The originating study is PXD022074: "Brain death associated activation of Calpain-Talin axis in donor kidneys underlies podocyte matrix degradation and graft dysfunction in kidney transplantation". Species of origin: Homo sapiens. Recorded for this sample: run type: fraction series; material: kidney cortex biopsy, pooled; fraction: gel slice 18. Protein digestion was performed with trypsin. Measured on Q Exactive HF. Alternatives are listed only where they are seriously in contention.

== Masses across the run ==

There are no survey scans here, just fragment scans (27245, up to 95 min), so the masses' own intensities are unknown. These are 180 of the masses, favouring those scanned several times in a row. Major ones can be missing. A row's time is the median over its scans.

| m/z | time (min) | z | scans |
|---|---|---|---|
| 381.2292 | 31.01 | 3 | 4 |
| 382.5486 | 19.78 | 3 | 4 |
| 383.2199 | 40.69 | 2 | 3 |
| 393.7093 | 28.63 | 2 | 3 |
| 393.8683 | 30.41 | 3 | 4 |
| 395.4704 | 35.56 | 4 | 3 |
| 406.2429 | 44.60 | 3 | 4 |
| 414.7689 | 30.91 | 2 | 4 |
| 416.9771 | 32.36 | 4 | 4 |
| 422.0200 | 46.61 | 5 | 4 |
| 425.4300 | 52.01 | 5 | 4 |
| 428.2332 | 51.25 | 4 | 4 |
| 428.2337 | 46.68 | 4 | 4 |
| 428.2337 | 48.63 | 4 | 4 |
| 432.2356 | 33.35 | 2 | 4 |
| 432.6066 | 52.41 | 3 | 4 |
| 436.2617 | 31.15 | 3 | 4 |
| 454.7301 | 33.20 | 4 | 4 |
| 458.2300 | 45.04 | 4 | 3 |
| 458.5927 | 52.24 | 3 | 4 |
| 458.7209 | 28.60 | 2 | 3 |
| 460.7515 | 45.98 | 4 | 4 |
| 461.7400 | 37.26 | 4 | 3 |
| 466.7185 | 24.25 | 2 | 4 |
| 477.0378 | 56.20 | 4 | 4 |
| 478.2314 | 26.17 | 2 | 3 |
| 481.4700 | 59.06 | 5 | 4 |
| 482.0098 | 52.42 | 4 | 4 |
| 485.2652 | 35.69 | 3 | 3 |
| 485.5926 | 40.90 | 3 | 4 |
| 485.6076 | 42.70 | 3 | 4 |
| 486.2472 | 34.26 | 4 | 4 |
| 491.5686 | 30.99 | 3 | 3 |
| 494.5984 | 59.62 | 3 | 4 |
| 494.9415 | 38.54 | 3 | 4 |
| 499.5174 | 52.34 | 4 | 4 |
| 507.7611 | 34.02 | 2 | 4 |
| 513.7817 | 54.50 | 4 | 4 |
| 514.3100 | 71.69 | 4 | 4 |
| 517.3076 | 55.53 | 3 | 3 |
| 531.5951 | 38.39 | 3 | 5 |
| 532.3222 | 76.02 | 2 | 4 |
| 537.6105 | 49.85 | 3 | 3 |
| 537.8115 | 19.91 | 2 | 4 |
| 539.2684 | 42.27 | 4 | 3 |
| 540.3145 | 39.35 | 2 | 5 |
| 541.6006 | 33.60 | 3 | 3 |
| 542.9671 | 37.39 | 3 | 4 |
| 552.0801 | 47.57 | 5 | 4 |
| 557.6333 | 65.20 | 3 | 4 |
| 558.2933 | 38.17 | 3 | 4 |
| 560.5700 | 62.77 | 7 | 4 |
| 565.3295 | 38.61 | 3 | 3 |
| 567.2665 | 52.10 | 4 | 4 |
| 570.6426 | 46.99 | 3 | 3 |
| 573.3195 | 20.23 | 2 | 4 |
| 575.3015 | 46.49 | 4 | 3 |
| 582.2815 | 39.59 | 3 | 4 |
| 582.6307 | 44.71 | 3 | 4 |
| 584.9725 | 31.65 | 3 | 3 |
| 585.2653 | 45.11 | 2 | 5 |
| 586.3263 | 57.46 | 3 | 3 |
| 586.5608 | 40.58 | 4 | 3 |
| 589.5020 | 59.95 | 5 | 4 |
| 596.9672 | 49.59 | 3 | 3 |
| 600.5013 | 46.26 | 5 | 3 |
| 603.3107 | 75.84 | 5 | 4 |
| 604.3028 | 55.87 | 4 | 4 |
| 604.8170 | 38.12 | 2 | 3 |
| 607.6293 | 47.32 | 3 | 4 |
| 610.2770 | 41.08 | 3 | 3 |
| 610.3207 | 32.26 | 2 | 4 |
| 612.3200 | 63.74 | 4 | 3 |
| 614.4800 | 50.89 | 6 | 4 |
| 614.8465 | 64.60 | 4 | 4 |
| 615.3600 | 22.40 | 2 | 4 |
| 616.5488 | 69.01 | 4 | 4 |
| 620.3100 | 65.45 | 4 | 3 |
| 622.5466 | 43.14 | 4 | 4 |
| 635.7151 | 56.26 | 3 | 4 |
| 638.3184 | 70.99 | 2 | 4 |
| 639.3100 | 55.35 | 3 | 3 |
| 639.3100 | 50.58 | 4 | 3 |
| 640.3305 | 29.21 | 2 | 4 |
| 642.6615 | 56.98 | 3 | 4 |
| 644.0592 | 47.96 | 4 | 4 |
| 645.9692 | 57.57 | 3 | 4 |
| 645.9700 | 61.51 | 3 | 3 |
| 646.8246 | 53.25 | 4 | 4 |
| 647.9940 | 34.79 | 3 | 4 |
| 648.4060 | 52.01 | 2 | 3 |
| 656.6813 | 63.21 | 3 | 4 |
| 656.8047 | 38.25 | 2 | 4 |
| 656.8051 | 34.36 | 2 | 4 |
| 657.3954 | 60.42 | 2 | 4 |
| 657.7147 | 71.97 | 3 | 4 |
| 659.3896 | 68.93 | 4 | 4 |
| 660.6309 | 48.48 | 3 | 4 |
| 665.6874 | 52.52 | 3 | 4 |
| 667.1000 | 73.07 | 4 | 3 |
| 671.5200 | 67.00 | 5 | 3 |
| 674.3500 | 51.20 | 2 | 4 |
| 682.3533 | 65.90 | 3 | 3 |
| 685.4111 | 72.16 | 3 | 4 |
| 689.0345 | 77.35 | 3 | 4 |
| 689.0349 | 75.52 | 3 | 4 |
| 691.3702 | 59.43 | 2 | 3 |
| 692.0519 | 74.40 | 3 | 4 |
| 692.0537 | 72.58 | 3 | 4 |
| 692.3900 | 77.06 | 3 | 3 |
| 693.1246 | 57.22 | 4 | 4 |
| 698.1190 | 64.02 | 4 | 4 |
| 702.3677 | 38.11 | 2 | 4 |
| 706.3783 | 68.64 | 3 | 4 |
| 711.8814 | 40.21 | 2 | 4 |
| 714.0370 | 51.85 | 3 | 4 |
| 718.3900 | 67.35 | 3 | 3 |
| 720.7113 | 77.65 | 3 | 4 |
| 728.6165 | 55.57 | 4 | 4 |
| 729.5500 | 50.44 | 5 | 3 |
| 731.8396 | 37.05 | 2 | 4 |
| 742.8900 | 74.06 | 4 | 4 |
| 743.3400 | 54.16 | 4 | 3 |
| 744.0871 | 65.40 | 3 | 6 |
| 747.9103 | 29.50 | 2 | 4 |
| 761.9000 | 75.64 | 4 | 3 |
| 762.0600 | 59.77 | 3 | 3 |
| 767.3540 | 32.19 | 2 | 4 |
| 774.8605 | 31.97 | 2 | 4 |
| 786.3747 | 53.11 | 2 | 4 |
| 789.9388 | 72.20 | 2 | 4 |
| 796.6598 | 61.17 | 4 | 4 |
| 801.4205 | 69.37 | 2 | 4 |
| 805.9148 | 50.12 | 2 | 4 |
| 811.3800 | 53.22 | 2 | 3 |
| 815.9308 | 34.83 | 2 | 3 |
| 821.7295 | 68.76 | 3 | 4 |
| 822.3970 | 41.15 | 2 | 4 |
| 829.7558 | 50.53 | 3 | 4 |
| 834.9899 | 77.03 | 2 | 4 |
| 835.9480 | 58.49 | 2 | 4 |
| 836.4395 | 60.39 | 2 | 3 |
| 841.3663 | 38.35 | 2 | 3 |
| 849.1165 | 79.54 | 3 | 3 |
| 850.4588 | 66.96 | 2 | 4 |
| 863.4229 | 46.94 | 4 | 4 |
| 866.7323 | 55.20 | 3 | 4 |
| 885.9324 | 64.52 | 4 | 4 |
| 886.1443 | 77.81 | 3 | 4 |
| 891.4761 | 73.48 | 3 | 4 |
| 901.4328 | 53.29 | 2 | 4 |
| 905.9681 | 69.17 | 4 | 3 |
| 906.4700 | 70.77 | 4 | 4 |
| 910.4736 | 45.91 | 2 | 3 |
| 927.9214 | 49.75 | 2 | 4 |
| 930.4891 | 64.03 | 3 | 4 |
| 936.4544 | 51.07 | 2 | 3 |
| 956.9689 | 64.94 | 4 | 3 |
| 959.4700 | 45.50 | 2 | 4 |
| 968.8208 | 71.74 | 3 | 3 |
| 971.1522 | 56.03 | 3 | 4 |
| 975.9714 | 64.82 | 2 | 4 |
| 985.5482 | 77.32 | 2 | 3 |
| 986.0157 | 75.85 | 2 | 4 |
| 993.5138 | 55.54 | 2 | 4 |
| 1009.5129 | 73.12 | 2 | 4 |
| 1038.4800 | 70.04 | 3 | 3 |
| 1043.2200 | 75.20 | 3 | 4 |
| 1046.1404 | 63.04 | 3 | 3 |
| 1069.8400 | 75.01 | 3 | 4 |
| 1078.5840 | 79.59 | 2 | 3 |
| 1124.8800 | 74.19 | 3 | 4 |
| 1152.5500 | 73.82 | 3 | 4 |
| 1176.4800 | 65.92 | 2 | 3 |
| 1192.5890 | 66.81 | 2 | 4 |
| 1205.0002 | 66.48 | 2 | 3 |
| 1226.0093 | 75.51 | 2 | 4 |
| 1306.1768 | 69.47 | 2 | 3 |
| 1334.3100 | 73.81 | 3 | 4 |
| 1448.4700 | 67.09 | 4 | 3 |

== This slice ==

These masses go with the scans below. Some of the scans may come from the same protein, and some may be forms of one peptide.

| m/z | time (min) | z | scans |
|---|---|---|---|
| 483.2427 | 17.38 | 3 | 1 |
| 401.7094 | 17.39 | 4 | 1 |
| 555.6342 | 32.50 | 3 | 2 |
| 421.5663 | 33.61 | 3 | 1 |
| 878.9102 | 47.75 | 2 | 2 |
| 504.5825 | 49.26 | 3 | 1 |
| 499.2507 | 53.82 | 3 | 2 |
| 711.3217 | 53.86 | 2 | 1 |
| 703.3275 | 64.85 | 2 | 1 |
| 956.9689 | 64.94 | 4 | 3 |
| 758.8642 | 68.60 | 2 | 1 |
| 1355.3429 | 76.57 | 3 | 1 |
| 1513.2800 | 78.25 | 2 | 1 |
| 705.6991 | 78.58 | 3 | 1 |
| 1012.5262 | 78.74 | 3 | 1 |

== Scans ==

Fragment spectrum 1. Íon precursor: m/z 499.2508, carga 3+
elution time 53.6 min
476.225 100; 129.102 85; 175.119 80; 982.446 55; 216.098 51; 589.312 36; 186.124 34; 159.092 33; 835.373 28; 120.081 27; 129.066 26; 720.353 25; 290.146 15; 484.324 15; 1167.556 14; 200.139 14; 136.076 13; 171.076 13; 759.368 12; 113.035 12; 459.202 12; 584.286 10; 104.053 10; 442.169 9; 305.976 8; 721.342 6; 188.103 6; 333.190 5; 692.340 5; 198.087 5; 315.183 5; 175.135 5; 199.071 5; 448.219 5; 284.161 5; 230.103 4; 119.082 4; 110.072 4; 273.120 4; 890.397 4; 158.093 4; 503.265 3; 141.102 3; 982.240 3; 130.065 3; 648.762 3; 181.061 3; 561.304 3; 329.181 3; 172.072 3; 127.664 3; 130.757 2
Leading candidate: TNIGKFDMIWDR (99%)
Source protein: Thiopurine S-methyltransferase (TPMT, P51580)
Fragment matches:
  104.053 M immonium
  120.081 F immonium
  158.093 y1-NH3
  159.092 W immonium
  175.119 y1
  186.124 internal-GK
  188.103 a2
  198.087 b2-H2O
  199.071 b2-NH3
  216.098 b2
  230.103 y3-NH3++
  273.120 y2-NH3
  290.146 y2
  329.181 b3
  333.190 internal-GKF
  448.219 internal-GKFD
  459.202 y3-NH3
  476.225 y3
  584.286 y9++
  589.312 y4
  720.353 y5
  759.368 b7-NH3
  835.373 y6
  890.397 b8-NH3
  982.446 y7
  1167.556 y9

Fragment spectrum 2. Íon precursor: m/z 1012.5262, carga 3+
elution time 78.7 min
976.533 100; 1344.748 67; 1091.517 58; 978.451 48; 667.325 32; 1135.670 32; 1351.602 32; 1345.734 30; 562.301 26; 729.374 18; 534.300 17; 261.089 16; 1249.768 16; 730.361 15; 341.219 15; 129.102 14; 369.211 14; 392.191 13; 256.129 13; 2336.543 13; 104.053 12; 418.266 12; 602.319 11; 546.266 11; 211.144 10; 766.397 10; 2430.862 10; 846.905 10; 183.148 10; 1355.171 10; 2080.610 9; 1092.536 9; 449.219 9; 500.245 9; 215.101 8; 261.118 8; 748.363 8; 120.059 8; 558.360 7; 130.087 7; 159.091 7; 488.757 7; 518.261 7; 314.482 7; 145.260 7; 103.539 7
Leading candidate: [Delta:H(2)C(2)]-HVEGLSEEAIMELNLPTGIPIVYELDK (40%)
Source protein: Probable phosphoglycerate mutase 4 (PGAM4, Q8N0Y7), if the peptide is right
Fragment matches:
  104.053 M immonium
  129.102 y1-H2O
  130.087 y1-NH3
  183.148 internal-LP-CO
  211.144 internal-LP
  256.129 internal-PTG
  261.089 internal-ME
  341.219 internal-LNL
  369.211 internal-LPTG
  392.191 b3
  449.219 b4
  534.300 a5
  546.266 b10++
  562.301 b5
  602.319 internal-PIVYE
  667.325 y5
  766.397 y6
  976.533 y8
  978.451 b9
  1091.517 b10
  1344.748 y12
  1351.602 b12

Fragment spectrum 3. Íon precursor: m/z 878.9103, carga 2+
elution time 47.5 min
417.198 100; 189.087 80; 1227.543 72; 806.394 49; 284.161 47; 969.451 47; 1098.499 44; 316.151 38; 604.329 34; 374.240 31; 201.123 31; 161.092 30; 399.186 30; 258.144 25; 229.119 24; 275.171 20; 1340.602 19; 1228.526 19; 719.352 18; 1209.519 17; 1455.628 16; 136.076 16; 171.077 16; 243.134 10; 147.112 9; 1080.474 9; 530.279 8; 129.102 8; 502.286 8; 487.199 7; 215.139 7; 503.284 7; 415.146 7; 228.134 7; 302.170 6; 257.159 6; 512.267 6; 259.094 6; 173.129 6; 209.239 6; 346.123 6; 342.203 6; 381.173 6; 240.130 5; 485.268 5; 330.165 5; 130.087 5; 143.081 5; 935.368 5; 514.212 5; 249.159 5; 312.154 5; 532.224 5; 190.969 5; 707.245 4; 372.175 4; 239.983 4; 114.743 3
Leading candidate: TSLDIEEYSDTEVQK (99%)
Source protein: Thiopurine S-methyltransferase (TPMT, P51580)
Fragment matches:
  129.102 y1-H2O
  130.087 y1-NH3
  136.076 Y immonium
  147.112 y1
  161.092 a2
  171.077 b2-H2O
  173.129 internal-SL-CO
  189.087 b2
  201.123 internal-SL
  215.139 internal-IE-CO
  228.134 internal-VQ
  229.119 internal-LD
  243.134 internal-IE
  257.159 y2-H2O
  258.144 y2-NH3
  259.094 internal-EE
  275.171 y2
  284.161 b3-H2O
  302.170 b3
  312.154 internal-TEV-H2O
  316.151 internal-SLD
  330.165 internal-TEV
  342.203 internal-LDI
  346.123 internal-DTE
  372.175 internal-IEE
  374.240 y3
  399.186 b4-H2O
  417.198 b4
  485.268 y4-H2O
  487.199 internal-DIEE
  502.286 a5
  503.284 y4
  512.267 b5-H2O
  530.279 b5
  604.329 y5
  719.352 y6
  806.394 y7
  969.451 y8
  1080.474 y9-H2O
  1098.499 y9
  1209.519 y10-H2O
  1227.543 y10
  1340.602 y11
  1455.628 y12

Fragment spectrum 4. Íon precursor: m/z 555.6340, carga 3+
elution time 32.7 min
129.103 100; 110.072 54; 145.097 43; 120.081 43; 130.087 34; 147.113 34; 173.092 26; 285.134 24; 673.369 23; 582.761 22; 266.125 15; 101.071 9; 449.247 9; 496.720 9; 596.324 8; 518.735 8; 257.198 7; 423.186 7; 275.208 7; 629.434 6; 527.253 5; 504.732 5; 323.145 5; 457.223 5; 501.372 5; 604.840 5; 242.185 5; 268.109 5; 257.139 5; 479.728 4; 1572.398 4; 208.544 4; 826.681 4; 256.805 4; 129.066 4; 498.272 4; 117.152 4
Leading candidate: TAFHQEQGHQLLKK (99%)
Source protein: Thiopurine S-methyltransferase (TPMT, P51580)
Fragment matches:
  101.071 Q immonium
  110.072 H immonium
  120.081 F immonium
  129.103 y1-H2O
  130.087 y1-NH3
  145.097 a2
  147.113 y1
  173.092 b2
  242.185 internal-LK
  257.139 internal-FH-CO
  257.198 y2-H2O
  266.125 internal-HQ
  275.208 y2
  285.134 internal-FH
  323.145 internal-QGH
  449.247 y11+++
  457.223 b4
  498.272 y12+++
  501.372 y4
  518.735 b9++
  582.761 b10++
  596.324 y10-NH3++
  604.840 y10++
  629.434 y5
  673.369 y11++

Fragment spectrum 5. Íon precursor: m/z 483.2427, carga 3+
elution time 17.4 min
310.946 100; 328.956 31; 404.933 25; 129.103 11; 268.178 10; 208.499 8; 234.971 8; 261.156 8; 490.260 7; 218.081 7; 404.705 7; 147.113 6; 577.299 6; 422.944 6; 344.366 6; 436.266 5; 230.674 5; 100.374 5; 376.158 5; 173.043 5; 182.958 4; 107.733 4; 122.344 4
Leading candidate: KRPATDDSSTQNK (90%)
Source protein: Cyclin-dependent kinase inhibitor 1B (CDKN1B, P46527)
Fragment matches:
  129.103 y1-H2O
  147.113 y1
  261.156 y2
  268.178 b2-NH3
  436.266 b4-NH3
  490.260 y4
  577.299 y5

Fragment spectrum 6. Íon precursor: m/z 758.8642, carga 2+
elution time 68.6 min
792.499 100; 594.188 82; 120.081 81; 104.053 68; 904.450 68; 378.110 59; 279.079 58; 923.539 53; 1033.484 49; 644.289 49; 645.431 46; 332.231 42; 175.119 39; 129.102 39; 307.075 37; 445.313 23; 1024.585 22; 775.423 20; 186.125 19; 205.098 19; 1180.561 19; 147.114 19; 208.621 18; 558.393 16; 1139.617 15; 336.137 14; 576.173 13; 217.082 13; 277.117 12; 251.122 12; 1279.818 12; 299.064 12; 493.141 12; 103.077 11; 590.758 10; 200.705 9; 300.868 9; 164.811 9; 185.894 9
Leading candidate: C[Pyro-carbamidomethyl]YADTMFSLLGKK (75%)
Source protein: Thiopurine S-methyltransferase (TPMT, P51580), if the peptide is right
Fragment matches:
  104.053 M immonium
  120.081 F immonium
  129.102 y1-H2O
  147.114 y1
  186.125 internal-GK
  217.082 internal-DT
  279.079 a2
  307.075 b2
  332.231 y3
  378.110 b3
  445.313 y4
  493.141 b4
  558.393 y5
  576.173 b5-H2O
  594.188 b5
  645.431 y6
  792.499 y7
  923.539 y8
  1024.585 y9
  1139.617 y10

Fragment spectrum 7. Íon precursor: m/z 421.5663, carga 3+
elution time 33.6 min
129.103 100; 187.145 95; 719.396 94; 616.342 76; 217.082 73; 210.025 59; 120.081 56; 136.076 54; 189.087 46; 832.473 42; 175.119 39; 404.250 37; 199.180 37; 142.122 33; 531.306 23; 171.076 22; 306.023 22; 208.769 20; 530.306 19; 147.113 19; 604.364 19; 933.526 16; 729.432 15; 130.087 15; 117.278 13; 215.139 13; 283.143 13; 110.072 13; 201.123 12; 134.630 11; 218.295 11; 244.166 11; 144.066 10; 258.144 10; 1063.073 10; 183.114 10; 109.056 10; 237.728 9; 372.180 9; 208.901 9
Leading candidate: ITDTLDSIKEK (99%)
Source protein: Carbonic anhydrase 13 (CA13, Q8N1Q1)
Fragment matches:
  129.103 y1-H2O
  130.087 y1-NH3
  147.113 y1
  187.145 a2
  215.139 b2
  258.144 y2-H2O
  404.250 y3
  604.364 y5
  719.396 y6
  832.473 y7
  933.526 y8

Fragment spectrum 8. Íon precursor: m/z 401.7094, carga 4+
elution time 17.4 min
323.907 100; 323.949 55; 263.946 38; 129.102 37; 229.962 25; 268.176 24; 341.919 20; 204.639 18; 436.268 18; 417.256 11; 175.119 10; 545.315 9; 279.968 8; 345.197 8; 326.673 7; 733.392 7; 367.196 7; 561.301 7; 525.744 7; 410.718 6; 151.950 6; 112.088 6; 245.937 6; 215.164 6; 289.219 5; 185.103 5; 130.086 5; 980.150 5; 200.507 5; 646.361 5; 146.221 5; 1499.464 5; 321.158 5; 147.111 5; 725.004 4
Against scan 5, the neutral mass is about 156.10 Da heavier. Shifted by that mass: that scan's y2 to 417.256 (y3 here), y4 to 646.361 (y5 here), y5 to 733.392 (y6 here).
Leading candidate: KRPATDDSSTQNKR (99%)
Source protein: Cyclin-dependent kinase inhibitor 1B (CDKN1B, P46527)
Fragment matches:
  112.088 R-NH3 immonium
  175.119 y1
  268.176 b2-NH3
  326.673 b6-NH3++
  367.196 y6++
  410.718 y7++
  417.256 y3
  436.268 b4-NH3
  525.744 y9++
  545.315 y4
  646.361 y5
  733.392 y6

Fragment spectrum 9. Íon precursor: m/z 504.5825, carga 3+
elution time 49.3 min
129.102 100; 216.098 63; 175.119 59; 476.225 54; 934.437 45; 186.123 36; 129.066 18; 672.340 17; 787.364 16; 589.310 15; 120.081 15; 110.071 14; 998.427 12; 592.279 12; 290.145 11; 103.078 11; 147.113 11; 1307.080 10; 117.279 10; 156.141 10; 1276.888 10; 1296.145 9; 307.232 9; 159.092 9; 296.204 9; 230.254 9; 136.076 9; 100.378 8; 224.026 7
Relative to scan 1, the neutral mass is about 16.00 Da heavier. The peaks in common include scan 1's b2, y1, y2, y3 and y4. Shifted by that mass, divided by the ion's charge: that scan's y7 to 998.427, y9++ to 592.279.
Leading candidate: TNIGKFDM[Oxidation]IWDR (99%)
Source protein: Thiopurine S-methyltransferase (TPMT, P51580)
Fragment matches:
  120.081 F immonium
  159.092 W immonium
  175.119 y1
  186.123 internal-GK
  216.098 b2
  290.145 y2
  476.225 y3
  589.310 y4
  592.279 y9++
  934.437 y7-CH4SO
  998.427 y7

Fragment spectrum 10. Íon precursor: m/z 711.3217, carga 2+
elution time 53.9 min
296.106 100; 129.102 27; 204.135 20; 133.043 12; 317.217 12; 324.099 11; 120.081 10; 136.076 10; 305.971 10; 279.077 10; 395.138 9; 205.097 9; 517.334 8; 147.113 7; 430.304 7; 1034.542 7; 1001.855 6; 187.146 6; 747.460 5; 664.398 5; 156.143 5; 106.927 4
Leading candidate: C[Carbamidomethyl]YADTM[Oxidation]FSLLGK (90%)
Source protein: Thiopurine S-methyltransferase (TPMT, P51580)
Fragment matches:
  120.081 F immonium
  129.102 y1-H2O
  133.043 a1
  136.076 Y immonium
  147.113 y1
  204.135 y2
  296.106 a2
  317.217 y3
  324.099 b2
  395.138 b3
  430.304 y4
  517.334 y5
  664.398 y6

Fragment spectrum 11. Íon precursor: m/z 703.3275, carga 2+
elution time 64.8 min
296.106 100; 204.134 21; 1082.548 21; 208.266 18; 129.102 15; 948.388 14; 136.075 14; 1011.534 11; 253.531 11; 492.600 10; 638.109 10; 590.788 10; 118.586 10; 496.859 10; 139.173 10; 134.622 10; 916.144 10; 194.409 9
Leading candidate: C[Carbamidomethyl]YADTMFSLLGK (90%)
Source protein: Thiopurine S-methyltransferase (TPMT, P51580)
Fragment matches:
  129.102 y1-H2O
  136.075 Y immonium
  204.134 y2
  296.106 a2
  1011.534 y9
  1082.548 y10

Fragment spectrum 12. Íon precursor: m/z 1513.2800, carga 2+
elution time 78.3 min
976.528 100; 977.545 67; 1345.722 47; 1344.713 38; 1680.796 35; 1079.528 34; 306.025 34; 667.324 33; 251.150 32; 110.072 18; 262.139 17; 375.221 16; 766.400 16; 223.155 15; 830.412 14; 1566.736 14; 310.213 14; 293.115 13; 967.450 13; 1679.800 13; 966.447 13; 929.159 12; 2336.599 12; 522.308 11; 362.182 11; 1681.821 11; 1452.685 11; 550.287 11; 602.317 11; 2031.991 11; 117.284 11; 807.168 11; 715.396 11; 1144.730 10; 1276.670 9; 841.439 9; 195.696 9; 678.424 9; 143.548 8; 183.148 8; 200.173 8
Leading candidate: HVEGLSEEAIM[Oxidation]ELNLPTGIPIVYELDK (60%)
Source protein: Probable phosphoglycerate mutase 4 (PGAM4, Q8N0Y7), if the peptide is right
Fragment matches:
  110.072 H immonium
  262.139 y2
  310.213 internal-PIV
  375.221 y3
  602.317 internal-PIVYE
  667.324 y5
  715.396 internal-PIVYEL
  766.400 y6
  976.528 y8
  1681.821 b15
  2031.991 b19-H2O

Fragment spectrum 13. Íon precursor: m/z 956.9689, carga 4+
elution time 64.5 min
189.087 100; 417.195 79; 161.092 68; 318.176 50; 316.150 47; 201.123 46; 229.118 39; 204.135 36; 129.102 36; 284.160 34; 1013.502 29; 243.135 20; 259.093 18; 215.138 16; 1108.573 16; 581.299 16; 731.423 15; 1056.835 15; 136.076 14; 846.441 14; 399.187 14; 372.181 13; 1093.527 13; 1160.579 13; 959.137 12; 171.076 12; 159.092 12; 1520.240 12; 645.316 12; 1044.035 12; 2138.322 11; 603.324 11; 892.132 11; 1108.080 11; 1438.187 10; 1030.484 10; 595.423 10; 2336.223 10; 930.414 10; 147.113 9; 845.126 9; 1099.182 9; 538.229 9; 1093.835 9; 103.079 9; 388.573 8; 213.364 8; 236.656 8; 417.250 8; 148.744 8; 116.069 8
Against scan 3, this peptide measures about 2068.04 Da heavier. Recurring here: scan 3's b2, b4 and y1.
Leading candidate: TSLDIEEYSDTEVQKNQVLTLEEWQDKWVNGK (90%)
Source protein: Thiopurine S-methyltransferase (TPMT, P51580)
Fragment matches:
  129.102 y1-H2O
  136.076 Y immonium
  147.113 y1
  159.092 W immonium
  161.092 a2
  171.076 b2-H2O
  189.087 b2
  201.123 internal-SL
  204.135 y2
  215.138 internal-LT
  229.118 internal-LD
  243.135 internal-IE
  259.093 internal-EE
  284.160 b3-H2O
  316.150 internal-SLD
  318.176 y3
  399.187 b4-H2O
  417.195 b4
  417.250 y4
  603.324 y5
  645.316 y10++
  731.423 y6
  846.441 y7
  1044.035 y17++
  1099.182 y27+++
  1108.080 y18++
  1108.573 y18++ M+1
  1160.579 y9

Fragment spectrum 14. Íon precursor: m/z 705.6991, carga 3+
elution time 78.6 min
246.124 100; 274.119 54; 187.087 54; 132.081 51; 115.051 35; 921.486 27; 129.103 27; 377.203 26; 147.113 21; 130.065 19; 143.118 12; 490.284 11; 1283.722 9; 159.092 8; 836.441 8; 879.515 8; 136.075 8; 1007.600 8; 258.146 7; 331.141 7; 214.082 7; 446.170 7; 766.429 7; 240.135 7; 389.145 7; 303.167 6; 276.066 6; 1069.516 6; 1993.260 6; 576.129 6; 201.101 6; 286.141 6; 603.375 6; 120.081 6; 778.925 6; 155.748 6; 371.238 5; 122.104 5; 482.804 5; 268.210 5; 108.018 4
Leading candidate: SWGIDC[Carbamidomethyl]LFEKLYLLTEK (99%)
Source protein: Thiopurine S-methyltransferase (TPMT, P51580)
Fragment matches:
  120.081 F immonium
  129.103 y1-H2O
  136.075 Y immonium
  147.113 y1
  159.092 W immonium
  246.124 a2
  258.146 y2-H2O
  274.119 b2
  276.066 internal-DC[Carbamidomethyl]
  286.141 internal-GID
  331.141 b3
  377.203 y3
  446.170 internal-GIDC[Carbamidomethyl]
  490.284 y4
  603.375 y5
  766.429 y6
  778.925 y12++
  836.441 y13++
  879.515 y7
  921.486 y15++
  1007.600 y8
  1283.722 y10

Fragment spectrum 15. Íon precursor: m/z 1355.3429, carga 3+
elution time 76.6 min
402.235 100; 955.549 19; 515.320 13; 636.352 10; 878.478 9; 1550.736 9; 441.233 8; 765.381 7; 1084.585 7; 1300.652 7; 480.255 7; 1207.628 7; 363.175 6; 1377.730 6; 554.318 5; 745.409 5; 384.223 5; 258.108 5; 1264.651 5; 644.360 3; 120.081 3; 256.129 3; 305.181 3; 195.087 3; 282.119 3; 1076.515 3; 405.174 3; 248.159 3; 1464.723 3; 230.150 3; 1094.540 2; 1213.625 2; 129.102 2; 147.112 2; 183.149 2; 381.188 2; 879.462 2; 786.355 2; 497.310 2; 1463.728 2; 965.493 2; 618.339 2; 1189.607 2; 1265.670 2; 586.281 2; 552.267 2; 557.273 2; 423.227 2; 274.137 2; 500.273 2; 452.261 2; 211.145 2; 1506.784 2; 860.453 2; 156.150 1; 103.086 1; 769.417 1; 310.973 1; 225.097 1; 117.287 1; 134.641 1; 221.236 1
Leading candidate: GHSVVGVEISELGIQEFFTEQNLSYSEEPITEIPGTK (99%)
Source protein: Thiopurine S-methyltransferase (TPMT, P51580)
Fragment matches:
  120.081 F immonium
  129.102 y1-H2O
  147.112 y1
  183.149 internal-PI-CO
  195.087 b2
  211.145 internal-PI
  225.097 internal-HS
  230.150 y2-H2O
  248.159 y2
  256.129 internal-PGT
  258.108 internal-QE
  282.119 b3
  305.181 y3
  363.175 b4-H2O
  381.188 b4
  384.223 y4-H2O
  402.235 y4
  405.174 internal-QEF
  441.233 internal-EPIT
  452.261 a5
  480.255 b5
  497.310 y5-H2O
  515.320 y5
  554.318 internal-PITEI
  618.339 b7-H2O
  636.352 b7
  644.360 y6
  745.409 y7
  765.381 b8
  860.453 b9-H2O
  878.478 b9
  955.549 y9
  965.493 b10
  1084.585 y10
  1094.540 b11
  1189.607 b12-H2O
  1207.628 b12
  1213.625 y11
  1264.651 b13
  1300.652 y12
  1377.730 b14
  1463.728 y13
  1464.723 y13 M+1
  1550.736 y14

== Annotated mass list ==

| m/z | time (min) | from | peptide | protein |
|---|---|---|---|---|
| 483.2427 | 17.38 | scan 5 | KRPATDDSSTQNK | CDKN1B |
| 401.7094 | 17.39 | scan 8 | KRPATDDSSTQNKR | CDKN1B |
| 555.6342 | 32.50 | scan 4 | TAFHQEQGHQLLKK | TPMT |
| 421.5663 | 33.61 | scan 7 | ITDTLDSIKEK | CA13 |
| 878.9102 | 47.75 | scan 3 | TSLDIEEYSDTEVQK | TPMT |
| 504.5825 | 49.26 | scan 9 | TNIGKFDM[Oxidation]IWDR | TPMT |
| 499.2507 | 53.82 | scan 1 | TNIGKFDMIWDR | TPMT |
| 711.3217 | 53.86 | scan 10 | C[Carbamidomethyl]YADTM[Oxidation]FSLLGK | TPMT |
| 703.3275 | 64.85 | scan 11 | C[Carbamidomethyl]YADTMFSLLGK | TPMT |
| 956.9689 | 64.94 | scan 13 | TSLDIEEYSDTEVQKNQVLTLEEWQDKWVNGK | TPMT |
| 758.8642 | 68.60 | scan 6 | C[Pyro-carbamidomethyl]YADTMFSLLGKK (uncertain) | TPMT, if the peptide is right |
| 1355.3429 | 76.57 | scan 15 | GHSVVGVEISELGIQEFFTEQNLSYSEEPITEIPGTK | TPMT |
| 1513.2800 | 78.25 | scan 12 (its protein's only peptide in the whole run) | HVEGLSEEAIM[Oxidation]ELNLPTGIPIVYELDK (uncertain) | PGAM4, if the peptide is right (rests on one peptide) |
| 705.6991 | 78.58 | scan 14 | SWGIDC[Carbamidomethyl]LFEKLYLLTEK | TPMT |
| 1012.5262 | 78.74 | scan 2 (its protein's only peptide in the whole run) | [Delta:H(2)C(2)]-HVEGLSEEAIMELNLPTGIPIVYELDK (only a guess) | PGAM4, if the peptide is right (rests on one peptide) |

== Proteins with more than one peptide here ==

- Scans 1, 3, 4, 9, 10, 11, 13, 14 and 15: 7 peptides of Thiopurine S-methyltransferase (TPMT, P51580). These scans cover residues 6-51, 83-119, 141-152, 165-176 and 229-245 of its 245 residues. Scan 6 may belong here too.
- Scans 5 and 8: 2 peptides of Cyclin-dependent kinase inhibitor 1B (CDKN1B, P46527). These scans cover residues 153-166 of its 198 residues.